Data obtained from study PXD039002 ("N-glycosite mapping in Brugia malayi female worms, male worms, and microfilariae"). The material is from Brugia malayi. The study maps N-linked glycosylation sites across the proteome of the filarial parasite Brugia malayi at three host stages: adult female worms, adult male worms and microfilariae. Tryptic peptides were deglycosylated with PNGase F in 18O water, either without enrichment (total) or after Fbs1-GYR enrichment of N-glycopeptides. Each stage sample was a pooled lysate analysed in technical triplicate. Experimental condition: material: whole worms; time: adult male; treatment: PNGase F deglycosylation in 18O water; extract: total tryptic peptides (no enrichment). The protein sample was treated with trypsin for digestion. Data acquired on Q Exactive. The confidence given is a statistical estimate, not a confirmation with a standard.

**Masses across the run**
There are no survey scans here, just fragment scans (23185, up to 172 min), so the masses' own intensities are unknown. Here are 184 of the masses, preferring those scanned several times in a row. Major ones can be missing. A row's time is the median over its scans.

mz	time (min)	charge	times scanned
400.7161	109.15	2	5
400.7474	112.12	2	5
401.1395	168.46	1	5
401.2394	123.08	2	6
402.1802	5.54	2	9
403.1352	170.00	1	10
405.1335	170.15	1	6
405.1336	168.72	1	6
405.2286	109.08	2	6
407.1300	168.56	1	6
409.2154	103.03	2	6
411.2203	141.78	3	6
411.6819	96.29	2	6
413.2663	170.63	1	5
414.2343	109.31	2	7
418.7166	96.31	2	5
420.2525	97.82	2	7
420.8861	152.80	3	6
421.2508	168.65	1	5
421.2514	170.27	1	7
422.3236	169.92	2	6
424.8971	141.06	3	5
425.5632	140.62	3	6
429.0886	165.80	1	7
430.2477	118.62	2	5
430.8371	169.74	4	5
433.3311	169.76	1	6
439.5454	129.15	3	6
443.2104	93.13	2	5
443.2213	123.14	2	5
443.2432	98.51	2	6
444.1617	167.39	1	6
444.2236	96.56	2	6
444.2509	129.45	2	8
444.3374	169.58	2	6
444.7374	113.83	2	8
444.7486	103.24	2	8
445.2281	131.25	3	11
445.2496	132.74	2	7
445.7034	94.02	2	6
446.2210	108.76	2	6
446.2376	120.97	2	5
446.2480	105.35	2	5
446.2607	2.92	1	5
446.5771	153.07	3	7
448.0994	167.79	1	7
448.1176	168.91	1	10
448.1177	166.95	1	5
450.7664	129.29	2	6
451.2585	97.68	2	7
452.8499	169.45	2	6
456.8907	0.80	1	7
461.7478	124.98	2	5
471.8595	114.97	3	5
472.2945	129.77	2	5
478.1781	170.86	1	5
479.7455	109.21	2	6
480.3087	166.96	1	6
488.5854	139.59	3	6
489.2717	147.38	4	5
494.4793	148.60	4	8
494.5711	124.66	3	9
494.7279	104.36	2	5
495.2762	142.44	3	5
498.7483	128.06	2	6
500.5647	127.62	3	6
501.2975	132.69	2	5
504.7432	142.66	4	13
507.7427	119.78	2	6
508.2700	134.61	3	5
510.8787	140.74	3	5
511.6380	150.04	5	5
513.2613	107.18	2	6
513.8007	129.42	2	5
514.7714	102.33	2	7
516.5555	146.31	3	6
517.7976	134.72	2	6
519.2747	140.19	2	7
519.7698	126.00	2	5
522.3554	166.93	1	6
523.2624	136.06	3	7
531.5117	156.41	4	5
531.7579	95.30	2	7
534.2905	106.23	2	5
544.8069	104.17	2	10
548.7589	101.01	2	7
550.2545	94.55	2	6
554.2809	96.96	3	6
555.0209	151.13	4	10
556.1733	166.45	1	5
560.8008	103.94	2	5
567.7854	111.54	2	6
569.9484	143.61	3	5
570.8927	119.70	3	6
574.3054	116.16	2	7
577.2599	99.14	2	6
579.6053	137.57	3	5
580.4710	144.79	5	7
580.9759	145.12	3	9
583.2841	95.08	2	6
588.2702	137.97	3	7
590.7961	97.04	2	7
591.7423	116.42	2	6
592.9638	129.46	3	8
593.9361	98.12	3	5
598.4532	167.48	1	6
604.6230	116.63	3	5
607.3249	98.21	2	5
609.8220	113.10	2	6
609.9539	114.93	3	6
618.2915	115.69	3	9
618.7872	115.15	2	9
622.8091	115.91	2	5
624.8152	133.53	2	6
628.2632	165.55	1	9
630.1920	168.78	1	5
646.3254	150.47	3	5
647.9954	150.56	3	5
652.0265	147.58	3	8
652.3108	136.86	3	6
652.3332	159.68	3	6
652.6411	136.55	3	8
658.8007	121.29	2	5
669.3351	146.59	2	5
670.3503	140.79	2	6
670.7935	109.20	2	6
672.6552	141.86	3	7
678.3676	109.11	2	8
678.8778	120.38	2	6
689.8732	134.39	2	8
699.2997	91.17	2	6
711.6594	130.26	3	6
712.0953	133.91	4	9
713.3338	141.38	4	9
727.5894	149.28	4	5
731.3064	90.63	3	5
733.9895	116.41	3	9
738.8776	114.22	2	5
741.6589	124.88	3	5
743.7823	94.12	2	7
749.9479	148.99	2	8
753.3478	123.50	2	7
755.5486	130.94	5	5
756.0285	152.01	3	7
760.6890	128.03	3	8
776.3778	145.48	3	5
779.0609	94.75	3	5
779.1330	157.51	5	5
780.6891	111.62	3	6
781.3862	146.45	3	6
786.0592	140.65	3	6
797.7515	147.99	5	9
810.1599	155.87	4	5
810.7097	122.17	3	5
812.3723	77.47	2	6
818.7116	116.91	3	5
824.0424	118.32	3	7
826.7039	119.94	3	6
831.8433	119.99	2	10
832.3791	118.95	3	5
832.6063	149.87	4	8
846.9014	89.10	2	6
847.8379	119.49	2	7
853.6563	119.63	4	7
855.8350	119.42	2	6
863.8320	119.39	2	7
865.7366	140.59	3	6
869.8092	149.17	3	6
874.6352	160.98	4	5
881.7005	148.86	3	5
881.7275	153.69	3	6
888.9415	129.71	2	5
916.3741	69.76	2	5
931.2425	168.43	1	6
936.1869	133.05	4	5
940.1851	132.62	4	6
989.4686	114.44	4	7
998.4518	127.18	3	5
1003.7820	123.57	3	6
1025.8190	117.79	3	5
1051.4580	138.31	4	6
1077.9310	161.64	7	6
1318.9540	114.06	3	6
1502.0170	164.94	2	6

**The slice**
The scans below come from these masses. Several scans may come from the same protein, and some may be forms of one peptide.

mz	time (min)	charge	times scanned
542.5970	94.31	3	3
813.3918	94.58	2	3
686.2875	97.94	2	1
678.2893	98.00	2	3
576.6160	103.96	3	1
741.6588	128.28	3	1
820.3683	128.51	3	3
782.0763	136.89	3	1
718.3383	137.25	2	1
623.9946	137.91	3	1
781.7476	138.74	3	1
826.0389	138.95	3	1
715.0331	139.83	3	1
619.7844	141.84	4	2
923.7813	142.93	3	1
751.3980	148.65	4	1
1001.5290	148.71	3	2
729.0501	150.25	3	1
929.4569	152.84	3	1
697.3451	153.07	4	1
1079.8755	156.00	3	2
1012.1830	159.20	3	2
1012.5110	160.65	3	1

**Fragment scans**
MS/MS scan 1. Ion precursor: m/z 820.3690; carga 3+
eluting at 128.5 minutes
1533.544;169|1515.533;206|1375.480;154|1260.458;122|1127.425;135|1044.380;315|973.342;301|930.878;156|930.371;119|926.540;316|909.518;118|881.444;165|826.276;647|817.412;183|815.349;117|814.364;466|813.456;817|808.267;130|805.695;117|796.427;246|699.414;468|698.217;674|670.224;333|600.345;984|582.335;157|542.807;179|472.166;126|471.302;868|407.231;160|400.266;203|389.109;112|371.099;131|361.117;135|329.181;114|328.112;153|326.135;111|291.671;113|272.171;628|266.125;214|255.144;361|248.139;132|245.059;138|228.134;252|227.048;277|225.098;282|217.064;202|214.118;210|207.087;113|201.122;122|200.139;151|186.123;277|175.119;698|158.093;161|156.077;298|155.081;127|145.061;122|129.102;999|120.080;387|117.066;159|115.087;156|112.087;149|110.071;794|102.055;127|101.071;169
Ions assigned:
175.12	y(1)+
272.17	y(2)+
400.27	y(3)+
471.30	y(4)+
600.35	y(5)+
699.41	y(6)+
813.46	y(7)+
407.23	y(7)++
926.54	y(8)+
542.81	y(10)++
817.41	y(15)++
881.44	y(16)++
245.06	b(2)+
389.11	b(4)+
698.22	b(7)+
826.28	b(8)+
973.34	b(9)+
1044.38	b(10)+
1260.46	b(12)+
1375.48	b(13)+
1533.54	b(15)+
930.37	b(18)++
158.09	y(1)-NH3+
255.14	y(2)-NH3+
582.34	y(5)-H2O+
291.67	y(5)-H2O++
796.43	y(7)-NH3+
909.52	y(8)-NH3+
227.05	b(2)-H2O+
371.10	b(4)-H2O+
808.27	b(8)-H2O+
1127.43	b(11)-H2O+
1515.53	b(15)-H2O+
217.06	a(2)+
361.12	a(4)+
670.22	a(7)+
814.36	precursor-H2O+++
117.07	int(GS-CO)
145.06	int(GS)
186.12	int(NV-CO)
200.14	int(AK)
214.12	int(NV)
228.13	int(LN)
266.13	int(HQ)
329.18	int(TLN)
101.07	immonium Q
102.06	immonium E
110.07	immonium H
112.09	immonium R-NH3
120.08	immonium F
930.88	b(18)++ iso1
Suggested sequence: C(pyrocam)TGSGDHQFATDDGTLNVEAKPR [75%]
From: UNC-52/Perlecan, putative (Bm8494, A0A4E9FES7), if the peptide is right

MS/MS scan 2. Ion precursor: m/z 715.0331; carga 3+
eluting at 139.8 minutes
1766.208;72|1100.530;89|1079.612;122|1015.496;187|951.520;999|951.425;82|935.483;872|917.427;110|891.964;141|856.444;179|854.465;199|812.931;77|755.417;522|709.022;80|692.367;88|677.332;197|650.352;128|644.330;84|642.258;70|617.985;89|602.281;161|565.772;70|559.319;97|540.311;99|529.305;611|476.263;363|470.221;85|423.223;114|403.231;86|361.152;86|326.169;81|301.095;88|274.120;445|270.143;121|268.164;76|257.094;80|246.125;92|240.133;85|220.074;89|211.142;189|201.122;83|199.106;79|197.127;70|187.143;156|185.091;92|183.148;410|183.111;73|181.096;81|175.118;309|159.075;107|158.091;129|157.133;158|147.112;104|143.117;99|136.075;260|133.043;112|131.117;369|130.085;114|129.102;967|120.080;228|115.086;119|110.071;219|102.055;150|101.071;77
Ions assigned:
175.12	y(1)+
529.31	y(5)+
644.33	y(6)+
854.47	y(8)+
951.52	y(9)+
476.26	y(9)++
1079.61	y(10)+
540.31	y(10)++
650.35	y(12)++
755.42	y(14)++
812.93	y(15)++
856.44	y(16)++
891.96	y(17)++
935.48	y(18)++
1015.50	y(19)++
677.33	y(19)+++
274.12	b(2)+
361.15	b(3)+
158.09	y(1)-NH3+
246.13	a(2)+
709.02	precursor-H2O+++
159.08	int(SA)
183.15	int(PI-CO)
185.09	int(SP)
197.13	int(PV)
211.14	int(PI)
268.16	int(PIG)
326.17	int(DPI)
423.22	int(PPID)
559.32	int(PIGYK)
133.04	immonium C(cam)
136.08	immonium Y
Suggested sequence: IC(cam)SASDPIGYKPPIDSPVAR [99%]
From: UNC-52/Perlecan, putative (Bm8494, A0A4E9FES7)

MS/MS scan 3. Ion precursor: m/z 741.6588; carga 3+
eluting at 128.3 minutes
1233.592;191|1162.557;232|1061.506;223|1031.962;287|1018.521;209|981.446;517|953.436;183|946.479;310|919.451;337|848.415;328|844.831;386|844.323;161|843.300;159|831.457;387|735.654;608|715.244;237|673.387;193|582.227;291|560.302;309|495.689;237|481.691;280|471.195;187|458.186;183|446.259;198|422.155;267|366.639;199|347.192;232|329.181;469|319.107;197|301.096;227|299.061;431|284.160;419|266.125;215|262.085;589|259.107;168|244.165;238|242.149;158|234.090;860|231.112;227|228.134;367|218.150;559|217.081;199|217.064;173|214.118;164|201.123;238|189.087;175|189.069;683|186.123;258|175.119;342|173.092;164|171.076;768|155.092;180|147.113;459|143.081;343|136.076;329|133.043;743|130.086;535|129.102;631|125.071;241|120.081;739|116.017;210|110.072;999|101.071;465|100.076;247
Ions assigned:
147.11	y(1)+
218.15	y(2)+
347.19	y(3)+
446.26	y(4)+
560.30	y(5)+
673.39	y(6)+
831.46	y(8)+
946.48	y(9)+
1061.51	y(10)+
1162.56	y(11)+
1233.59	y(12)+
981.45	y(19)++
1031.96	y(20)++
262.09	b(2)+
319.11	b(3)+
715.24	b(7)+
843.30	b(8)+
422.16	b(8)++
495.69	b(9)++
129.10	y(1)-H2O+
130.09	y(1)-NH3+
201.12	y(2)-NH3+
329.18	y(3)-H2O+
301.10	b(3)-H2O+
133.04	a(1)+
234.09	a(2)+
735.65	precursor-H2O+++
173.09	int(AT)
186.12	int(NV-CO)
189.09	int(TD-CO)
214.12	int(NV)
217.08	int(TD)
228.13	int(LN)
266.13	int(HQ)
101.07	immonium Q
110.07	immonium H
120.08	immonium F
Suggested sequence: C(cam)TGSGDHQFATDDGTLNVEAK [99%]
From: UNC-52/Perlecan, putative (Bm8494, A0A4E9FES7)

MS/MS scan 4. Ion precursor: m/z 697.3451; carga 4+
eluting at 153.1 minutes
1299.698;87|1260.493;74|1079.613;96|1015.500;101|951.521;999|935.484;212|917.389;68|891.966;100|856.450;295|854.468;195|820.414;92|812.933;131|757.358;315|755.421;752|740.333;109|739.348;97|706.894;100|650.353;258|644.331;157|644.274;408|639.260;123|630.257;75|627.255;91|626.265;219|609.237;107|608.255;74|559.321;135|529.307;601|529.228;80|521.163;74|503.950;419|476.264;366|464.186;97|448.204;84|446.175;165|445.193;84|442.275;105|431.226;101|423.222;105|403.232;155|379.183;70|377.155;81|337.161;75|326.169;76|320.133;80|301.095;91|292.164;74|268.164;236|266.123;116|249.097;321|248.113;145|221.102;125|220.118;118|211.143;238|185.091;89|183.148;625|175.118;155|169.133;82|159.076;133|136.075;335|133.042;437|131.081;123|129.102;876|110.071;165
Relative to scan 2, this peptide measures about 643.27 Da heavier. Shared peaks include that scan's y(10)+, y(12)++, y(14)++, y(15)++, y(16)++, y(17)++, y(18)++ and y(19)++. Shifted by that mass: scan 2's b(2)+ to 917.39 (b(8)+ here).
Ions assigned:
175.12	y(1)+
442.28	y(4)+
529.31	y(5)+
644.33	y(6)+
854.47	y(8)+
951.52	y(9)+
476.26	y(9)++
1079.61	y(10)+
1299.70	y(12)+
650.35	y(12)++
706.89	y(13)++
755.42	y(14)++
503.95	y(14)+++
812.93	y(15)++
856.45	y(16)++
891.97	y(17)++
935.48	y(18)++
1015.50	y(19)++
266.12	b(2)+
337.16	b(3)+
644.27	b(6)+
757.36	b(7)+
379.18	b(7)++
917.39	b(8)+
639.26	b(12)++
248.11	b(2)-H2O+
249.10	b(2)-NH3+
320.13	b(3)-NH3+
377.16	b(4)-NH3+
464.19	b(5)-NH3+
626.27	b(6)-H2O+
627.26	b(6)-NH3+
739.35	b(7)-H2O+
740.33	b(7)-NH3+
529.23	b(10)-H2O++
1260.49	b(12)-NH3+
630.26	b(12)-H2O++
131.08	int(SA-CO)
159.08	int(SA)
183.15	int(PI-CO)
185.09	int(SP)
211.14	int(PI)
268.16	int(PIG)
292.16	int(YK)
326.17	int(DPI)
423.22	int(PPID)
431.23	int(PIGY)
559.32	int(PIGYK)
110.07	immonium H
133.04	immonium C(cam)
136.08	immonium Y
Suggested sequence: QHAGSYIC(cam)SASDPIGYKPPIDSPVAR [99%]
From: UNC-52/Perlecan, putative (Bm8494, A0A4E9FES7)

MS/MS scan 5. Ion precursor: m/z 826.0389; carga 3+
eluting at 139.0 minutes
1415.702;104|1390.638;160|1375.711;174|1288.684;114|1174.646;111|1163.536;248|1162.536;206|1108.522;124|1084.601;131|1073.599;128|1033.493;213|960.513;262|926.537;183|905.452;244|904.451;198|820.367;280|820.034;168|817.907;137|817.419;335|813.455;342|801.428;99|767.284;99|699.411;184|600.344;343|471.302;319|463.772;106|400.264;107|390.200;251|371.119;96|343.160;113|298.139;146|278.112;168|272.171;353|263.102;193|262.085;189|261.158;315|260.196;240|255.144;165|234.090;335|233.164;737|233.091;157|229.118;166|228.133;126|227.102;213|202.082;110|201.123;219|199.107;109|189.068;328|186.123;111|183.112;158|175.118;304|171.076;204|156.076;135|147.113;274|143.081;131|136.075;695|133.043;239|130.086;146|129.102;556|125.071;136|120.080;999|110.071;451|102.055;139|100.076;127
Relative to scan 3, the neutral mass is about 253.14 Da heavier. Recurring here: scan 3's b(2)+. Shifted by that mass: scan 3's y(2)+ to 471.30 (y(4)+ here), y(3)+ to 600.34 (y(5)+ here), y(4)+ to 699.41 (y(6)+ here), y(5)+ to 813.46 (y(7)+ here), y(6)+ to 926.54 (y(8)+ here).
Ions assigned:
175.12	y(1)+
272.17	y(2)+
400.26	y(3)+
471.30	y(4)+
600.34	y(5)+
699.41	y(6)+
813.46	y(7)+
926.54	y(8)+
463.77	y(8)++
1084.60	y(10)+
1415.70	y(13)+
262.09	b(2)+
255.14	y(2)-NH3+
767.28	b(15)-NH3++
133.04	a(1)+
234.09	a(2)+
820.03	precursor-H2O+++
820.37	precursor-NH3+++
202.08	int(GSG)
343.16	int(NVE)
102.06	immonium E
110.07	immonium H
120.08	immonium F
Suggested sequence: C(cam)TGSGDHQFATDDGTLNVEAKPR [90%]
From: UNC-52/Perlecan, putative (Bm8494, A0A4E9FES7)

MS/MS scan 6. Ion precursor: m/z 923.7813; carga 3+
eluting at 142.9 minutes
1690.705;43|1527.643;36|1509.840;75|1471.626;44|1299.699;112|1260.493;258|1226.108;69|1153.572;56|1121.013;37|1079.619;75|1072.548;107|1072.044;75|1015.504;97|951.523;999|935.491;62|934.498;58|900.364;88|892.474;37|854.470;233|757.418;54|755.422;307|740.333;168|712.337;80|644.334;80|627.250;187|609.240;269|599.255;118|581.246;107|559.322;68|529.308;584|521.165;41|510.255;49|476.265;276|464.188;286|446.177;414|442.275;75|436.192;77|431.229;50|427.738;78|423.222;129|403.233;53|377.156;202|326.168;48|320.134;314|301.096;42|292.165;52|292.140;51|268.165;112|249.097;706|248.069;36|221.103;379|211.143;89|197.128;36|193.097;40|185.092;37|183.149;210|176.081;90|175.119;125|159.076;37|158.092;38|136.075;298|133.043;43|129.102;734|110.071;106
Relative to scan 4, this peptide measures about 17.03 Da lighter. Recurring here: scan 4's y(8)+, y(9)+, y(9)++, y(10)+, y(12)+, y(14)++, y(18)++ and y(19)++. Shifted by that mass: that scan's b(2)+ to 249.10, b(3)+ to 320.13, b(6)+ to 627.25, b(7)+ to 740.33, b(8)+ to 900.36.
Ions assigned:
175.12	y(1)+
442.28	y(4)+
529.31	y(5)+
644.33	y(6)+
757.42	y(7)+
854.47	y(8)+
427.74	y(8)++
951.52	y(9)+
476.27	y(9)++
1079.62	y(10)+
1299.70	y(12)+
1509.84	y(14)+
755.42	y(14)++
935.49	y(18)++
1015.50	y(19)++
1072.04	y(20)++
1153.57	y(21)++
249.10	b(2)+
320.13	b(3)+
377.16	b(4)+
464.19	b(5)+
627.25	b(6)+
740.33	b(7)+
900.36	b(8)+
1260.49	b(12)+
1527.64	b(15)+
1690.71	b(16)+
1121.01	b(21)++
158.09	y(1)-NH3+
934.50	y(9)-NH3+
446.18	b(5)-H2O+
609.24	b(6)-H2O+
221.10	a(2)+
292.14	a(3)+
436.19	a(5)+
599.26	a(6)+
712.34	a(7)+
159.08	int(SA)
183.15	int(PI-CO)
185.09	int(SP)
197.13	int(PV)
211.14	int(PI)
248.07	int(C(cam)S)
268.17	int(PIG)
292.17	int(YK)
326.17	int(DPI)
423.22	int(PPID)
431.23	int(PIGY)
510.26	int(PPIDS)
559.32	int(PIGYK)
110.07	immonium H
133.04	immonium C(cam)
136.08	immonium Y
1072.55	y(20)++ iso1
Suggested sequence: (pyro)-QHAGSYIC(cam)SASDPIGYKPPIDSPVAR [99%]
From: UNC-52/Perlecan, putative (Bm8494, A0A4E9FES7)

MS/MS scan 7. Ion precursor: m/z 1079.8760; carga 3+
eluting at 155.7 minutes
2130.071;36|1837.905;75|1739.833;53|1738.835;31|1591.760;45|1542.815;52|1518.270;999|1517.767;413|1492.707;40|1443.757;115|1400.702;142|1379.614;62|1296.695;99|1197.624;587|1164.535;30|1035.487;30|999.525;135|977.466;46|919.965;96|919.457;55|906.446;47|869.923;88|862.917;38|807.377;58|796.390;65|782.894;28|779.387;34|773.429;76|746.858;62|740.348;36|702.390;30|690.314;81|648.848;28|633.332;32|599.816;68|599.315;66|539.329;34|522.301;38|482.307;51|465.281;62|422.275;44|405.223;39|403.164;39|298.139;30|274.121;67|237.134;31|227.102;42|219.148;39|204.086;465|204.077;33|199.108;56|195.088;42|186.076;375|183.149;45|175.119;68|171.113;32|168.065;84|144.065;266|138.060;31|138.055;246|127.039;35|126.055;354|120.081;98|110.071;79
Ions assigned:
175.12	y(1)+
482.31	y(4)+
539.33	y(5)+
702.39	y(6)+
773.43	y(7)+
999.53	y(9)+
1197.62	y(11)+
599.32	y(11)++
1296.70	y(12)+
648.85	y(12)++
1443.76	y(13)+
1542.82	y(14)+
274.12	b(2)+
403.16	b(3)+
807.38	b(7)+
906.45	b(8)+
1035.49	b(9)+
1164.54	b(10)+
1379.61	b(12)+
690.31	b(12)++
1492.71	b(13)+
746.86	b(13)++
1591.76	b(14)+
796.39	b(14)++
1738.84	b(15)+
869.92	b(15)++
1837.91	b(16)+
919.46	b(16)++
465.28	y(4)-NH3+
522.30	y(5)-NH3+
779.39	a(7)+
138.06	oxonium HexNAc fragment
144.07	oxonium HexNAc fragment
168.07	oxonium HexNAc-2H2O
186.08	oxonium HexNAc-H2O
204.09	oxonium HexNAc
1517.77	Y0++
171.11	int(IG)
195.09	int(GH)
199.11	int(PT)
227.10	int(EP)
237.13	int(HV)
298.14	int(PEA)
405.22	int(PIGH)
633.33	int(PIGHVE)
110.07	immonium H
120.08	immonium F
599.82	y(11)++ iso1
919.97	b(16)++ iso1
1518.27	Y0++ iso1
1739.83	b(15)+ iso1
Suggested sequence: IC(cam)EPIGHVEETNIVFVPTPEAYGPPIR plus O-linked sugar of composition HexNAc1 (+203.079 Da), site not determined [90%]
From: UNC-52/Perlecan, putative (Bm8494, A0A4E9FES7)

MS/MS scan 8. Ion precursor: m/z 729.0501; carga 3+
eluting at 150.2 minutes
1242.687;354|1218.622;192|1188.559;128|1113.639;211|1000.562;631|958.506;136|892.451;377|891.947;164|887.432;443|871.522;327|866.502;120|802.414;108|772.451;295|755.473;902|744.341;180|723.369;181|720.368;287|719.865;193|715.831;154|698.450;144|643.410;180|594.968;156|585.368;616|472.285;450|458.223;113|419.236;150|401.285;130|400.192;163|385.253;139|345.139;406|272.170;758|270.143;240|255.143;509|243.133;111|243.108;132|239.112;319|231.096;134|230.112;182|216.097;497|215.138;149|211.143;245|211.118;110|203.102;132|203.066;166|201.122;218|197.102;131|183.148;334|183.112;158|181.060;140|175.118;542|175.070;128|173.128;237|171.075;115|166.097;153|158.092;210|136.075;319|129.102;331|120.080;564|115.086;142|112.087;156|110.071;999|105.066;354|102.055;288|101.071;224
Ions assigned:
175.12	y(1)+
272.17	y(2)+
385.25	y(3)+
472.29	y(4)+
585.37	y(5)+
698.45	y(6)+
755.47	y(7)+
400.19	b(4)+
887.43	b(9)+
1188.56	b(12)+
715.83	b(14)++
744.34	b(15)++
158.09	y(1)-NH3+
255.14	y(2)-NH3+
866.50	y(8)-NH3+
216.10	a(3)+
723.37	precursor-NH3+++
173.13	int(LS-CO)
175.07	int(SD-CO)
183.11	int(LS-H2O)
183.15	int(PL-CO)
201.12	int(LS)
203.07	int(SD)
211.14	int(PL)
243.11	int(NQ)
101.07	immonium Q
112.09	immonium R-NH3
136.08	immonium Y
Suggested sequence: ADGRPLGYGVSDNQGILSIPR [99%]
From: UNC-52/Perlecan, putative (Bm8494, A0A4E9FES7)

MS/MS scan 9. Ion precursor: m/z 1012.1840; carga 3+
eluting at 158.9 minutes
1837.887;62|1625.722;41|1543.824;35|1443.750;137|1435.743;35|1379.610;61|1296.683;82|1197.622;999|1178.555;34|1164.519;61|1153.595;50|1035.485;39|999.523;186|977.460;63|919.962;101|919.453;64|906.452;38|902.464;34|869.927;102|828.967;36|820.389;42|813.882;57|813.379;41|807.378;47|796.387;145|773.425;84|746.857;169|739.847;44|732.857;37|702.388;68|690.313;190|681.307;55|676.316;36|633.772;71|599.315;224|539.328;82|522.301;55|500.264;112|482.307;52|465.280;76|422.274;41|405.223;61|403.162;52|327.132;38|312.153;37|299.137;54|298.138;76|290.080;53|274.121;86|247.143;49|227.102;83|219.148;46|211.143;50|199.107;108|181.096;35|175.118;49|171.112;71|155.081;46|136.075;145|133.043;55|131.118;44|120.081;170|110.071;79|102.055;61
Ions assigned:
175.12	y(1)+
482.31	y(4)+
539.33	y(5)+
702.39	y(6)+
773.43	y(7)+
902.46	y(8)+
999.52	y(9)+
500.26	y(9)++
1197.62	y(11)+
599.32	y(11)++
1296.68	y(12)+
1443.75	y(13)+
274.12	b(2)+
403.16	b(3)+
807.38	b(7)+
906.45	b(8)+
1035.49	b(9)+
1164.52	b(10)+
1379.61	b(12)+
690.31	b(12)++
746.86	b(13)++
796.39	b(14)++
869.93	b(15)++
1837.89	b(16)+
919.45	b(16)++
465.28	y(4)-NH3+
522.30	y(5)-NH3+
681.31	b(12)-H2O++
155.08	int(GP)
171.11	int(IG)
181.10	int(PT-H2O)
199.11	int(PT)
211.14	int(PI)
219.15	int(VF-CO)
227.10	int(EP)
247.14	int(VF)
290.08	int(C(cam)E)
298.14	int(PEA)
405.22	int(PIGH)
102.06	immonium E
110.07	immonium H
120.08	immonium F
133.04	immonium C(cam)
136.08	immonium Y
919.96	b(16)++ iso1
Suggested sequence: IC(cam)EPIGHVEETNIVFVPTPEAYGPPIR [99%]
From: UNC-52/Perlecan, putative (Bm8494, A0A4E9FES7)

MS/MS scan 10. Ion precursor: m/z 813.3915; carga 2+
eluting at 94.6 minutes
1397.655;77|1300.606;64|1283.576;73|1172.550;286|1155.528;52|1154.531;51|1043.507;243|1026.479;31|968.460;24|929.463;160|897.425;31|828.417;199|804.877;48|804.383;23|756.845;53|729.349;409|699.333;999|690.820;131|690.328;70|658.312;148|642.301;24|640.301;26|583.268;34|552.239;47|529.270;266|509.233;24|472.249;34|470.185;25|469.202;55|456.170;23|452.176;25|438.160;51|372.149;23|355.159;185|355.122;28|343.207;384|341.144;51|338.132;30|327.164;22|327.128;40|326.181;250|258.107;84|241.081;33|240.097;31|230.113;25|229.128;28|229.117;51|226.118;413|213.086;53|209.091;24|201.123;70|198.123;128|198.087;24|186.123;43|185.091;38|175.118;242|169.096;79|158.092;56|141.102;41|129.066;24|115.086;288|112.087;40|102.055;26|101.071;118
Ions assigned:
175.12	y(1)+
343.21	y(3)+
472.25	y(4)+
529.27	y(5)+
658.31	y(6)+
729.35	y(7)+
828.42	y(8)+
929.46	y(9)+
1043.51	y(10)+
1172.55	y(11)+
1300.61	y(12)+
1397.66	y(13)+
699.33	y(13)++
756.85	y(14)++
229.12	b(2)+
583.27	b(5)+
897.43	b(8)+
968.46	b(9)+
1154.53	b(11)+
1283.58	b(12)+
158.09	y(1)-NH3+
229.13	y(2)-NH3+
326.18	y(3)-NH3+
640.30	y(6)-H2O+
1026.48	y(10)-NH3+
1155.53	y(11)-NH3+
690.33	y(13)-H2O++
690.82	y(13)-NH3++
201.12	a(2)+
804.38	precursor-H2O++
804.88	precursor-NH3++
141.10	int(PA-CO)
169.10	int(PA)
185.09	int(DP-CO)
198.12	int(PQ-CO)
213.09	int(DP)
226.12	int(PQ)
230.11	int(QE-CO)
240.10	int(QE-H2O)
258.11	int(QE)
341.14	int(DPQ)
355.16	int(PQE)
372.15	int(QEN)
469.20	int(PQEN)
470.19	int(DPQE)
101.07	immonium Q
102.06	immonium E
112.09	immonium R-NH3
Suggested sequence: IDPQENTVAEGEPAR [99%]
From: UNC-52/Perlecan, putative (Bm8494, A0A4E9FES7)

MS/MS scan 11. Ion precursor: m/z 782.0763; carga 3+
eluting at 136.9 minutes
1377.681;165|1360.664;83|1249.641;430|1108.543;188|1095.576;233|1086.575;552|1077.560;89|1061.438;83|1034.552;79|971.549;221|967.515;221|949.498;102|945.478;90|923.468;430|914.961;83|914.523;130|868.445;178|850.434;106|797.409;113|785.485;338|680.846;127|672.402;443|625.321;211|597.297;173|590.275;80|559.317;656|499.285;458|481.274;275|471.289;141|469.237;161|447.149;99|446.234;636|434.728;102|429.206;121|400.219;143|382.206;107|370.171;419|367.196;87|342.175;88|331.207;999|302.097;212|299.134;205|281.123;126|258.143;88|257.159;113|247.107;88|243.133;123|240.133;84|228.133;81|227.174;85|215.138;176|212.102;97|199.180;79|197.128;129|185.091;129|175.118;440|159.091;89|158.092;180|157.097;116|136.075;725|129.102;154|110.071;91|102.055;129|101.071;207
Ions assigned:
175.12	y(1)+
331.21	y(3)+
446.23	y(4)+
559.32	y(5)+
672.40	y(6)+
785.49	y(7)+
914.52	y(8)+
971.55	y(9)+
1086.58	y(10)+
1249.64	y(11)+
625.32	y(11)++
923.47	y(17)++
157.10	b(2)+
258.14	b(3)+
499.29	b(6)+
797.41	b(9)+
868.45	b(10)+
967.52	b(11)+
1095.58	b(12)+
158.09	y(1)-NH3+
257.16	y(2)-NH3+
429.21	y(4)-NH3+
1360.66	y(12)-NH3+
914.96	y(17)-NH3++
240.13	b(3)-H2O+
481.27	b(6)-H2O+
850.43	b(10)-H2O+
949.50	b(11)-H2O+
1077.56	b(12)-H2O+
129.10	a(2)+
471.29	a(6)+
185.09	int(PS)
199.18	int(LI-CO)
215.14	int(EL-CO)
227.17	int(LI)
228.13	int(VQ)
243.13	int(EL)
281.12	int(PSN-H2O)
299.13	int(PSN)
302.10	int(DGE)
370.17	int(PSNA)
469.24	int(PSNAV)
597.30	int(PSNAVQ)
101.07	immonium Q
102.06	immonium E
136.08	immonium Y
Suggested sequence: VGTAGLPSNAVQYDGELIIN(deam)GVR [99%]
From: UNC-52/Perlecan, putative (Bm8494, A0A4E9FES7)

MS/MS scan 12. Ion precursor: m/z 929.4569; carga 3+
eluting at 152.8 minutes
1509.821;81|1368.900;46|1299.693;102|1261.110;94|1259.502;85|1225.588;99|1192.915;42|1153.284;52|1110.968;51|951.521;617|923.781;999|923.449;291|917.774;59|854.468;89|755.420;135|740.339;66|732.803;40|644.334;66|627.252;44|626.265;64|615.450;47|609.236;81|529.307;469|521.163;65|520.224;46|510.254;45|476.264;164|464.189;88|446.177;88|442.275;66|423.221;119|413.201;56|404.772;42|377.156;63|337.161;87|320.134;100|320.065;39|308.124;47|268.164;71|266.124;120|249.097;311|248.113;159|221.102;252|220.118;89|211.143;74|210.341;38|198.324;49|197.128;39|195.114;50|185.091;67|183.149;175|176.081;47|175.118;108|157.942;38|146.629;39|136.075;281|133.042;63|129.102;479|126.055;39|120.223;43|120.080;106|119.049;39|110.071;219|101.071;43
Same neutral mass as scan 4, at another charge and at about the same time. The peaks in common include that scan's y(4)+, y(5)+, y(6)+, y(8)+, y(9)+, y(9)++, y(12)+ and y(14)++.
Ions assigned:
175.12	y(1)+
442.28	y(4)+
529.31	y(5)+
644.33	y(6)+
854.47	y(8)+
951.52	y(9)+
476.26	y(9)++
1299.69	y(12)+
755.42	y(14)++
1225.59	y(23)++
1261.11	y(24)++
266.12	b(2)+
337.16	b(3)+
248.11	b(2)-H2O+
249.10	b(2)-NH3+
320.13	b(3)-NH3+
377.16	b(4)-NH3+
464.19	b(5)-NH3+
626.27	b(6)-H2O+
627.25	b(6)-NH3+
740.34	b(7)-NH3+
1259.50	b(12)-H2O+
101.07	a(1)+
923.45	precursor-H2O+++
923.78	precursor-NH3+++
183.15	int(PI-CO)
185.09	int(SP)
195.11	int(PP)
197.13	int(PV)
211.14	int(PI)
268.16	int(PIG)
308.12	int(GSY)
413.20	int(SDPI)
423.22	int(PPID)
510.25	int(PPIDS)
110.07	immonium H
133.04	immonium C(cam)
136.08	immonium Y
Suggested sequence: QHAGSYIC(cam)SASDPIGYKPPIDSPVAR [90%]
From: UNC-52/Perlecan, putative (Bm8494, A0A4E9FES7)

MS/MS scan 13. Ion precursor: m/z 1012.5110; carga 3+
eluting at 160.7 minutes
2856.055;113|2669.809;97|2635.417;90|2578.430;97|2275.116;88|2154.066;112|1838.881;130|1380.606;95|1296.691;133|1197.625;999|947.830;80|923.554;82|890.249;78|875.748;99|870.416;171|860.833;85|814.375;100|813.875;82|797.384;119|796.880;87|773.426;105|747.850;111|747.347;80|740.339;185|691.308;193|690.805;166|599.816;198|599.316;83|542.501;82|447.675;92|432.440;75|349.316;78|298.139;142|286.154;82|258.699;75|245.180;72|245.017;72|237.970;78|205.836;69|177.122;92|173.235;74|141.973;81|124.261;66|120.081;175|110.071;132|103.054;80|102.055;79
Relative to scan 9, this peptide measures about 0.98 Da heavier. Recurring here: that scan's y(7)+, y(11)+, y(11)++ and y(12)+. Moved by the same mass, divided by the ion's charge: that scan's b(12)+ to 1380.61, b(12)++ to 690.81, b(13)++ to 747.35, b(14)++ to 796.88, b(15)++ to 870.42.
Ions assigned:
773.43	y(7)+
1197.63	y(11)+
599.32	y(11)++
1296.69	y(12)+
1380.61	b(12)+
690.81	b(12)++
747.35	b(13)++
796.88	b(14)++
870.42	b(15)++
1838.88	b(16)+
298.14	int(PEA)
102.06	immonium E
110.07	immonium H
120.08	immonium F
691.31	b(12)++ iso1
747.85	b(13)++ iso1
797.38	b(14)++ iso1
Suggested sequence: IC(cam)EPIGHVEETN(deam)IVFVPTPEAYGPPIR [50%]
From: UNC-52/Perlecan, putative (Bm8494, A0A4E9FES7), if the peptide is right

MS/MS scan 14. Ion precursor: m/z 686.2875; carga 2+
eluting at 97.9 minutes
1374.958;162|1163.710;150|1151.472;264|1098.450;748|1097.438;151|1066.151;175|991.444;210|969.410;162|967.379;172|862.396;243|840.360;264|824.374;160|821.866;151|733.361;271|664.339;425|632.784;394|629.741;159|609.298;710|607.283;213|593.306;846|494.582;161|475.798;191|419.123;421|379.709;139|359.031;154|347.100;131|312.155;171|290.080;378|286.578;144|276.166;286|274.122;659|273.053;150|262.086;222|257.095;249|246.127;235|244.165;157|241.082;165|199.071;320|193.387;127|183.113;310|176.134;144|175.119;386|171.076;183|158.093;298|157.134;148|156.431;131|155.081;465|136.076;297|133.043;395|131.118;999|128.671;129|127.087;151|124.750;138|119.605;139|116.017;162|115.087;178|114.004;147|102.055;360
Ions assigned: no ion series assigned
Suggested sequence: none found

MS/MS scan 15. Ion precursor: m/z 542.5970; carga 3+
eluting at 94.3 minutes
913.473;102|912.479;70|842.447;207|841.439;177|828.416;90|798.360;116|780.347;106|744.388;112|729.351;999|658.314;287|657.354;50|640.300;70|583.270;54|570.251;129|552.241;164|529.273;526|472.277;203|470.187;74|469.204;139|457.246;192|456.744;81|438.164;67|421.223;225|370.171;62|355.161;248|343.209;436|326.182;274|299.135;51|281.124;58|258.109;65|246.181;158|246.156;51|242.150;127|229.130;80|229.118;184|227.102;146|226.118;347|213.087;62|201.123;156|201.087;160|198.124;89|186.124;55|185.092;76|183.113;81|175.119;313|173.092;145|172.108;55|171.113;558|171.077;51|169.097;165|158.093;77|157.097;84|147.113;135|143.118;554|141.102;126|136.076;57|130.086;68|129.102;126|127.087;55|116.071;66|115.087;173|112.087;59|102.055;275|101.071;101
The same neutral mass as scan 10, in a different charge state and at about the same time. The peaks in common include scan 10's b(2)+, b(5)+, y(1)+, y(3)+, y(5)+, y(6)+, y(7)+ and y(8)+.
Ions assigned:
175.12	y(1)+
246.16	y(2)+
343.21	y(3)+
172.11	y(3)++
529.27	y(5)+
658.31	y(6)+
729.35	y(7)+
828.42	y(8)+
229.12	b(2)+
583.27	b(5)+
798.36	b(7)+
158.09	y(1)-NH3+
229.13	y(2)-NH3+
326.18	y(3)-NH3+
640.30	y(6)-H2O+
780.35	b(7)-H2O+
201.12	a(2)+
258.11	int(AEG)
355.16	int(PQE)
469.20	int(PQEN)
470.19	int(DPQE)
570.25	int(PQENT)
101.07	immonium Q
102.06	immonium E
112.09	immonium R-NH3
Suggested sequence: IDPQENTVAEGEPAR [99%]
From: UNC-52/Perlecan, putative (Bm8494, A0A4E9FES7)

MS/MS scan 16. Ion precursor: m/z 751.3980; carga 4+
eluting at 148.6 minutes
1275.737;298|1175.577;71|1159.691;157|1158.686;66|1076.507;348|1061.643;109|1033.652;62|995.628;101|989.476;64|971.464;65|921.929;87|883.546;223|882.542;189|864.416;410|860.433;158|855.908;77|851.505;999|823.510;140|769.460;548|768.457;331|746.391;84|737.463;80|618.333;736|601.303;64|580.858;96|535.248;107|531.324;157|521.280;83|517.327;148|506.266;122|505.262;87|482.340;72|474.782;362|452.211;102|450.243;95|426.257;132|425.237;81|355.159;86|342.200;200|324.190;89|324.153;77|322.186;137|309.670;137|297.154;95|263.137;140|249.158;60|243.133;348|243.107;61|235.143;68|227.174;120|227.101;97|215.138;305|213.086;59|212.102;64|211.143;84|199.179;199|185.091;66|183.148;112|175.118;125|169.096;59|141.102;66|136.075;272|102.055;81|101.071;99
Ions assigned:
175.12	y(1)+
322.19	y(2)+
450.24	y(3)+
521.28	y(4)+
618.33	y(5)+
309.67	y(5)++
746.39	y(6)+
860.43	y(7)+
989.48	y(8)+
1076.51	y(9)+
1175.58	y(10)+
864.42	y(15)++
921.93	y(16)++
971.46	y(17)++
227.17	b(2)+
482.34	b(4)+
737.46	b(7)+
851.51	b(8)+
426.26	b(8)++
474.78	b(9)++
1061.64	b(10)+
531.32	b(10)++
580.86	b(11)++
1275.74	b(12)+
601.30	y(5)-NH3+
855.91	y(15)-NH3++
199.18	a(2)+
823.51	a(8)+
1033.65	a(10)+
141.10	int(PA-CO)
169.10	int(PA)
183.15	int(PL-CO)
185.09	int(DP-CO)
211.14	int(PL)
212.10	int(NP)
213.09	int(DP)
227.10	int(PE)
243.11	int(NQ)
297.15	int(QPA)
324.15	int(PPE)
355.16	int(PEQ)
425.24	int(PLVD)
452.21	int(PPEQ)
101.07	immonium Q
102.06	immonium E
Suggested sequence: LIVRPASNPLVDPPEQTVSENQPAQFR [99%]
From: UNC-52/Perlecan, putative (Bm8494, A0A4E9FES7)

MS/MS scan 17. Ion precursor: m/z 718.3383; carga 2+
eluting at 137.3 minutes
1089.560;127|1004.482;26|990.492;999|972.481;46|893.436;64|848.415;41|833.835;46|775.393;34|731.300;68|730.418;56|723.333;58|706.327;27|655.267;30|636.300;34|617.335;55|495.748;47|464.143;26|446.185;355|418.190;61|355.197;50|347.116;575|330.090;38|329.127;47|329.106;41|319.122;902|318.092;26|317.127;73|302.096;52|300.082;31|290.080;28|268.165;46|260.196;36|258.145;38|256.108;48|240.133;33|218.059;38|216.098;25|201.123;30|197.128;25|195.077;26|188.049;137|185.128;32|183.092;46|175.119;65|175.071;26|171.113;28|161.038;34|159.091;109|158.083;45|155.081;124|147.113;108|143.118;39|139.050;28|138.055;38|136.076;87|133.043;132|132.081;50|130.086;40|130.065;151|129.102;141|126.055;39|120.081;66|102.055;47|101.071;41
Ions assigned:
147.11	y(1)+
260.20	y(2)+
636.30	y(5)+
723.33	y(6)+
893.44	y(8)+
990.49	y(9)+
495.75	y(9)++
1089.56	y(10)+
347.12	b(2)+
446.19	b(3)+
129.10	y(1)-H2O+
130.09	y(1)-NH3+
972.48	y(9)-H2O+
329.11	b(2)-H2O+
133.04	a(1)+
319.12	a(2)+
418.19	a(3)+
143.12	int(GL-CO)
155.08	int(PG)
171.11	int(GL)
175.07	int(SS)
197.13	int(VP)
201.12	int(LS)
240.13	int(GLS-H2O)
258.15	int(GLS)
268.17	int(PGL)
290.08	int(C(cam)E)
355.20	int(PGLS)
464.14	int(SSC(cam)E)
102.06	immonium E
159.09	immonium W
Suggested sequence: C(cam)WVPGLSSC(cam)ELK [99%]
From: UNC-52/Perlecan, putative (Bm8494, A0A4E9FES7)

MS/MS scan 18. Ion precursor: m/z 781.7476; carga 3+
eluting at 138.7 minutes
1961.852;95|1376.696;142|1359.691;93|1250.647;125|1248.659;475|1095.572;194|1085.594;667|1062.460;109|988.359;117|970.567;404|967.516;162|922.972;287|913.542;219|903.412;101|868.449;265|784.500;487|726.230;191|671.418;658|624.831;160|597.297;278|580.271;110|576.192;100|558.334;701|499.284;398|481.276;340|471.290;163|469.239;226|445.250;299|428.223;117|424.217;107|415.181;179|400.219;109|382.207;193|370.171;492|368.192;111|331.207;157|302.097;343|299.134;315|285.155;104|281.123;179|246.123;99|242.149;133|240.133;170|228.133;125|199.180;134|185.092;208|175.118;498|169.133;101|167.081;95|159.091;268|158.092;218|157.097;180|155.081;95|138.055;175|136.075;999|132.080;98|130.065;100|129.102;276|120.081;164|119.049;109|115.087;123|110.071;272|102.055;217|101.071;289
Compared with scan 11, this peptide measures about 0.99 Da lighter. Recurring here: that scan's b(2)+, b(6)+, b(10)+, b(11)+, b(12)+, y(1)+ and y(3)+. Moved by the same mass: scan 11's y(4)+ to 445.25, y(5)+ to 558.33, y(6)+ to 671.42, y(7)+ to 784.50, y(8)+ to 913.54.
Ions assigned:
175.12	y(1)+
331.21	y(3)+
445.25	y(4)+
558.33	y(5)+
671.42	y(6)+
784.50	y(7)+
913.54	y(8)+
970.57	y(9)+
1085.59	y(10)+
1248.66	y(11)+
624.83	y(11)++
1376.70	y(12)+
922.97	y(17)++
157.10	b(2)+
499.28	b(6)+
868.45	b(10)+
967.52	b(11)+
1095.57	b(12)+
158.09	y(1)-NH3+
428.22	y(4)-NH3+
1359.69	y(12)-NH3+
240.13	b(3)-H2O+
368.19	b(5)-H2O+
481.28	b(6)-H2O+
129.10	a(2)+
471.29	a(6)+
167.08	int(PS-H2O)
185.09	int(PS)
228.13	int(VQ)
242.15	int(AGL)
281.12	int(PSN-H2O)
285.16	int(NAV)
299.13	int(PSN)
302.10	int(DGE)
370.17	int(PSNA)
415.18	int(DGEL)
469.24	int(PSNAV)
597.30	int(PSNAVQ)
101.07	immonium Q
102.06	immonium E
136.08	immonium Y
Suggested sequence: VGTAGLPSNAVQYDGELIINGVR [99%]
From: UNC-52/Perlecan, putative (Bm8494, A0A4E9FES7)

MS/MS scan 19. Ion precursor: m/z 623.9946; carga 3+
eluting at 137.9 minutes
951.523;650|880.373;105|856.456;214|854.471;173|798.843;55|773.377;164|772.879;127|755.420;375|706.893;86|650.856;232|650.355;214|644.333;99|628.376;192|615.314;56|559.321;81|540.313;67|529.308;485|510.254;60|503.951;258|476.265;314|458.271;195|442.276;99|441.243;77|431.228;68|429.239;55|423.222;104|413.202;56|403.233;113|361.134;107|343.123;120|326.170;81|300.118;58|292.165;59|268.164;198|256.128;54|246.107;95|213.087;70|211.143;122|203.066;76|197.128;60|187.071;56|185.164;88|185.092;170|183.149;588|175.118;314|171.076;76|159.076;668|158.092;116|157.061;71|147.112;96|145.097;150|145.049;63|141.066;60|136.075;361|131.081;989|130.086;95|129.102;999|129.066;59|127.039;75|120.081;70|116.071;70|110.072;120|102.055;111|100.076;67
Against scan 2, this peptide measures about 273.12 Da lighter. Shared peaks include scan 2's y(6)+, y(8)+, y(9)+, y(9)++, y(10)++, y(12)++, y(14)++ and y(16)++.
Ions assigned:
175.12	y(1)+
442.28	y(4)+
529.31	y(5)+
644.33	y(6)+
854.47	y(8)+
951.52	y(9)+
476.27	y(9)++
540.31	y(10)++
650.36	y(12)++
706.89	y(13)++
755.42	y(14)++
856.46	y(16)++
159.08	b(2)+
246.11	b(3)+
361.13	b(4)+
158.09	y(1)-NH3+
141.07	b(2)-H2O+
343.12	b(4)-H2O+
131.08	a(2)+
183.15	int(PI-CO)
185.09	int(SP)
197.13	int(PV)
203.07	int(SD)
211.14	int(PI)
213.09	int(DP)
268.16	int(PIG)
292.17	int(YK)
300.12	int(SDP)
326.17	int(DPI)
413.20	int(SDPI)
423.22	int(PPID)
431.23	int(PIGY)
510.25	int(PPIDS)
559.32	int(PIGYK)
136.08	immonium Y
650.86	y(12)++ iso1
Suggested sequence: SASDPIGYKPPIDSPVAR [99%]
From: UNC-52/Perlecan, putative (Bm8494, A0A4E9FES7)

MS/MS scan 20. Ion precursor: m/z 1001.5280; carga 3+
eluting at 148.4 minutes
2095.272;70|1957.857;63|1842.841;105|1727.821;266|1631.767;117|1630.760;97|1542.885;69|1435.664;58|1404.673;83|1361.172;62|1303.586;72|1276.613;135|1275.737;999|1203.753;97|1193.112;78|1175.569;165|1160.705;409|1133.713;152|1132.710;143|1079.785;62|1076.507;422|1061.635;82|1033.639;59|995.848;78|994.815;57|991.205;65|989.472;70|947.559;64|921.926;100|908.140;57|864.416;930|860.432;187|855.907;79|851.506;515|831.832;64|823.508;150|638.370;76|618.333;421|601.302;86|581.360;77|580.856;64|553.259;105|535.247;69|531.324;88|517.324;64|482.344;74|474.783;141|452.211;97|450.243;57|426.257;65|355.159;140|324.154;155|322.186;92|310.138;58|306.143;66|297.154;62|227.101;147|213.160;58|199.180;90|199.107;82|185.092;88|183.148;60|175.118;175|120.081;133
The same neutral mass as scan 16, at another charge and at about the same time. The peaks in common include scan 16's y(3)+, y(5)+, y(7)+, y(8)+, y(9)+, y(10)+, y(15)++ and y(16)++.
Ions assigned:
175.12	y(1)+
322.19	y(2)+
450.24	y(3)+
618.33	y(5)+
860.43	y(7)+
989.47	y(8)+
1076.51	y(9)+
1175.57	y(10)+
1276.61	y(11)+
1404.67	y(12)+
1630.76	y(14)+
1727.82	y(15)+
864.42	y(15)++
1842.84	y(16)+
921.93	y(16)++
482.34	b(4)+
851.51	b(8)+
426.26	b(8)++
474.78	b(9)++
1061.64	b(10)+
531.32	b(10)++
1160.71	b(11)+
580.86	b(11)++
1275.74	b(12)+
638.37	b(12)++
1193.11	b(22)++
601.30	y(5)-NH3+
855.91	y(15)-NH3++
199.18	a(2)+
823.51	a(8)+
1033.64	a(10)+
1132.71	a(11)+
995.85	precursor-NH3+++
199.11	int(PE-CO)
213.16	int(IV)
227.10	int(PE)
297.15	int(QPA)
306.14	int(PPE-H2O)
310.14	int(DPP)
324.15	int(PPE)
355.16	int(PEQ)
452.21	int(PPEQ)
553.26	int(PPEQT)
120.08	immonium F
581.36	b(11)++ iso1
1133.71	a(11)+ iso1
1631.77	y(14)+ iso1
Suggested sequence: LIVRPASNPLVDPPEQTVSENQPAQFR [99%]
From: UNC-52/Perlecan, putative (Bm8494, A0A4E9FES7)

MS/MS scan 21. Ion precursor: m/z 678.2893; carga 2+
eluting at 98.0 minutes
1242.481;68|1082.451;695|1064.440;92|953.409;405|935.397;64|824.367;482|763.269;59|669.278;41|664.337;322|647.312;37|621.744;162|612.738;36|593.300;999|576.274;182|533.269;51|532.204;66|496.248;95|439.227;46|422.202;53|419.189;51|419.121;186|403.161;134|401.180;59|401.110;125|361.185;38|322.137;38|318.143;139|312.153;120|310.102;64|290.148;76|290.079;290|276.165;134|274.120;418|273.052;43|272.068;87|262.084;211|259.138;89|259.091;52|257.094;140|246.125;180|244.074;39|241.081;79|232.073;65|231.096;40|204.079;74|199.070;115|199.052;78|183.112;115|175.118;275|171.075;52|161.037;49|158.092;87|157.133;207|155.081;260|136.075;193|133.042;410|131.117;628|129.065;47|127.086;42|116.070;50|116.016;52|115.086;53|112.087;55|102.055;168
Ions assigned:
175.12	y(1)+
276.17	y(2)+
439.23	y(3)+
496.25	y(4)+
593.30	y(5)+
664.34	y(6)+
824.37	y(7)+
953.41	y(8)+
1082.45	y(9)+
1242.48	y(10)+
621.74	y(10)++
274.12	b(2)+
403.16	b(3)+
532.20	b(4)+
763.27	b(6)+
158.09	y(1)-NH3+
259.14	y(2)-NH3+
422.20	y(3)-NH3+
576.27	y(5)-NH3+
647.31	y(6)-NH3+
935.40	y(8)-H2O+
1064.44	y(9)-H2O+
612.74	y(10)-H2O++
246.13	a(2)+
669.28	precursor-H2O++
127.09	int(PG-CO)
155.08	int(PG)
204.08	int(C(cam)A-CO)
231.10	int(EE-CO)
232.07	int(C(cam)A)
241.08	int(EE-H2O)
259.09	int(EE)
262.08	int(C(cam)E-CO)
272.07	int(C(cam)E-H2O)
290.08	int(C(cam)E)
318.14	int(PGY)
322.14	int(GYT)
401.11	int(C(cam)EE-H2O)
419.12	int(C(cam)EE)
419.19	int(PGYT)
102.06	immonium E
112.09	immonium R-NH3
133.04	immonium C(cam)
136.08	immonium Y
Suggested sequence: LC(cam)EEC(cam)APGYTR [99%]
From: UNC-52/Perlecan, putative (Bm8494, A0A4E9FES7)

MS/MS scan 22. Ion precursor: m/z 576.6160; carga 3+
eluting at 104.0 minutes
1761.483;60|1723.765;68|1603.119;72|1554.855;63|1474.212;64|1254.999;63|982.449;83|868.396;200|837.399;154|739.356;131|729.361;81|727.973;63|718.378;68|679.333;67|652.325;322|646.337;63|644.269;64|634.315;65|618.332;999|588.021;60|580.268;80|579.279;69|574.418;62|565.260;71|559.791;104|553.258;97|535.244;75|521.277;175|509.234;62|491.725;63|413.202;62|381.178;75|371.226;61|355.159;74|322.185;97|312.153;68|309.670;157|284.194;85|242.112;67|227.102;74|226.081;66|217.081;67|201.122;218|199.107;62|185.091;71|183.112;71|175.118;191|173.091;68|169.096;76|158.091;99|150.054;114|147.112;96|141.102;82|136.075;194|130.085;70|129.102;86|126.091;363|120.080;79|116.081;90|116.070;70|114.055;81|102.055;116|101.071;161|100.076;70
Relative to scan 20, this peptide measures about 1274.74 Da lighter. The peaks in common include that scan's y(1)+, y(2)+ and y(5)+.
Ions assigned:
175.12	y(1)+
322.19	y(2)+
521.28	y(4)+
618.33	y(5)+
309.67	y(5)++
553.26	b(5)+
652.33	b(6)+
739.36	b(7)+
868.40	b(8)+
982.45	b(9)+
158.09	y(1)-NH3+
729.36	y(6)-NH3+
579.28	y(10)-H2O++
535.24	b(5)-H2O+
634.32	b(6)-H2O+
141.10	int(PA-CO)
169.10	int(PA)
183.11	int(TV-H2O)
199.11	int(PE-CO)
201.12	int(TV)
217.08	int(SE)
227.10	int(PE)
355.16	int(PEQ)
101.07	immonium Q
102.06	immonium E
120.08	immonium F
Suggested sequence: PPEQTVSENQPAQFR [99%]
From: UNC-52/Perlecan, putative (Bm8494, A0A4E9FES7)

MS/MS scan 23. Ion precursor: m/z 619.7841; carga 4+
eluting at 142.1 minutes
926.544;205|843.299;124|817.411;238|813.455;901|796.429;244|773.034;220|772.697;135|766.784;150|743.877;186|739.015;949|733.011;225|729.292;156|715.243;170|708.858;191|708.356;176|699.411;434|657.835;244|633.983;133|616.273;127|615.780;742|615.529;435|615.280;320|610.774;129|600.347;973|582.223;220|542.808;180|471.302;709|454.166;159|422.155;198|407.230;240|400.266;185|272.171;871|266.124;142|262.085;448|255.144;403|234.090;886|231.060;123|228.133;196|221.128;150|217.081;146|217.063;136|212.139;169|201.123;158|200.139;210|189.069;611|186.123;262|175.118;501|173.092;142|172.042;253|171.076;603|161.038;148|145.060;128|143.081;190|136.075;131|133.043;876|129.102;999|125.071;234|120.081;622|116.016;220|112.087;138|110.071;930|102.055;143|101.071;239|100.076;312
Same neutral mass as scan 5, at another charge, but 3 min later. Shared peaks include that scan's y(1)+, y(2)+, y(3)+, y(4)+, y(5)+, y(6)+, y(7)+ and y(8)+.
Ions assigned:
175.12	y(1)+
272.17	y(2)+
400.27	y(3)+
471.30	y(4)+
600.35	y(5)+
699.41	y(6)+
813.46	y(7)+
407.23	y(7)++
926.54	y(8)+
542.81	y(10)++
657.84	y(12)++
708.36	y(13)++
743.88	y(14)++
817.41	y(15)++
739.02	y(21)+++
772.70	y(22)+++
262.09	b(2)+
715.24	b(7)+
843.30	b(8)+
422.16	b(8)++
255.14	y(2)-NH3+
796.43	y(7)-NH3+
766.78	b(15)-H2O++
133.04	a(1)+
234.09	a(2)+
615.28	precursor-H2O++++
615.53	precursor-NH3++++
145.06	int(GS)
173.09	int(AT)
200.14	int(AK)
217.08	int(TD)
228.13	int(LN)
231.06	int(DD)
266.12	int(HQ)
101.07	immonium Q
102.06	immonium E
110.07	immonium H
112.09	immonium R-NH3
120.08	immonium F
615.78	precursor-NH3++++ iso1
708.86	y(13)++ iso1
773.03	y(22)+++ iso1
Suggested sequence: C(cam)TGSGDHQFATDDGTLNVEAKPR [99%]
From: UNC-52/Perlecan, putative (Bm8494, A0A4E9FES7)

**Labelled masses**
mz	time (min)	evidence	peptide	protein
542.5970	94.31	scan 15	IDPQENTVAEGEPAR	UNC-52/Perlecan, putative (A0A4E9FES7)
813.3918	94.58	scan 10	IDPQENTVAEGEPAR	UNC-52/Perlecan, putative (A0A4E9FES7)
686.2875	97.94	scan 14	unknown	-
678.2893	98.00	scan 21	LC(cam)EEC(cam)APGYTR	UNC-52/Perlecan, putative (A0A4E9FES7)
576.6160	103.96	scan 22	PPEQTVSENQPAQFR	UNC-52/Perlecan, putative (A0A4E9FES7)
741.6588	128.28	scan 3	C(cam)TGSGDHQFATDDGTLNVEAK	UNC-52/Perlecan, putative (A0A4E9FES7)
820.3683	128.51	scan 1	C(pyrocam)TGSGDHQFATDDGTLNVEAKPR (uncertain)	UNC-52/Perlecan, putative (A0A4E9FES7), if the peptide is right
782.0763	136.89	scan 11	VGTAGLPSNAVQYDGELIIN(deam)GVR	UNC-52/Perlecan, putative (A0A4E9FES7)
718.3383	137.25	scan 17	C(cam)WVPGLSSC(cam)ELK	UNC-52/Perlecan, putative (A0A4E9FES7)
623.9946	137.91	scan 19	SASDPIGYKPPIDSPVAR	UNC-52/Perlecan, putative (A0A4E9FES7)
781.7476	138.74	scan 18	VGTAGLPSNAVQYDGELIINGVR	UNC-52/Perlecan, putative (A0A4E9FES7)
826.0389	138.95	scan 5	C(cam)TGSGDHQFATDDGTLNVEAKPR	UNC-52/Perlecan, putative (A0A4E9FES7)
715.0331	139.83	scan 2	IC(cam)SASDPIGYKPPIDSPVAR	UNC-52/Perlecan, putative (A0A4E9FES7)
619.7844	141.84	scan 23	C(cam)TGSGDHQFATDDGTLNVEAKPR	UNC-52/Perlecan, putative (A0A4E9FES7)
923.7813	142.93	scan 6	(pyro)-QHAGSYIC(cam)SASDPIGYKPPIDSPVAR	UNC-52/Perlecan, putative (A0A4E9FES7)
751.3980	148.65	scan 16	LIVRPASNPLVDPPEQTVSENQPAQFR	UNC-52/Perlecan, putative (A0A4E9FES7)
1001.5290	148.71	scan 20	LIVRPASNPLVDPPEQTVSENQPAQFR	UNC-52/Perlecan, putative (A0A4E9FES7)
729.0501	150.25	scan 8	ADGRPLGYGVSDNQGILSIPR	UNC-52/Perlecan, putative (A0A4E9FES7)
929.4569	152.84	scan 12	QHAGSYIC(cam)SASDPIGYKPPIDSPVAR	UNC-52/Perlecan, putative (A0A4E9FES7)
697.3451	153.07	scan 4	QHAGSYIC(cam)SASDPIGYKPPIDSPVAR	UNC-52/Perlecan, putative (A0A4E9FES7)
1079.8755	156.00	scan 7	IC(cam)EPIGHVEETNIVFVPTPEAYGPPIR, carrying O-linked sugar of composition HexNAc1 (+203.079 Da) at an undetermined site	UNC-52/Perlecan, putative (A0A4E9FES7)
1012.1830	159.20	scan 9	IC(cam)EPIGHVEETNIVFVPTPEAYGPPIR	UNC-52/Perlecan, putative (A0A4E9FES7)
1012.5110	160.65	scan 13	IC(cam)EPIGHVEETN(deam)IVFVPTPEAYGPPIR (uncertain)	UNC-52/Perlecan, putative (A0A4E9FES7), if the peptide is right

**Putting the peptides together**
- Scans 2, 3, 4, 5, 6, 7, 8, 9, 10, 11, 12, 15, 16, 17, 18, 19, 20, 21, 22 and 23: 13 peptides of UNC-52/Perlecan, putative (Bm8494, A0A4E9FES7). These scans cover residues 1083-1093, 1105-1131, 1169-1191, 1200-1222, 1251-1262, 1325-1339, 1381-1433 and 1449-1469 of its 3391 residues. Scans 1 and 13 may belong here too.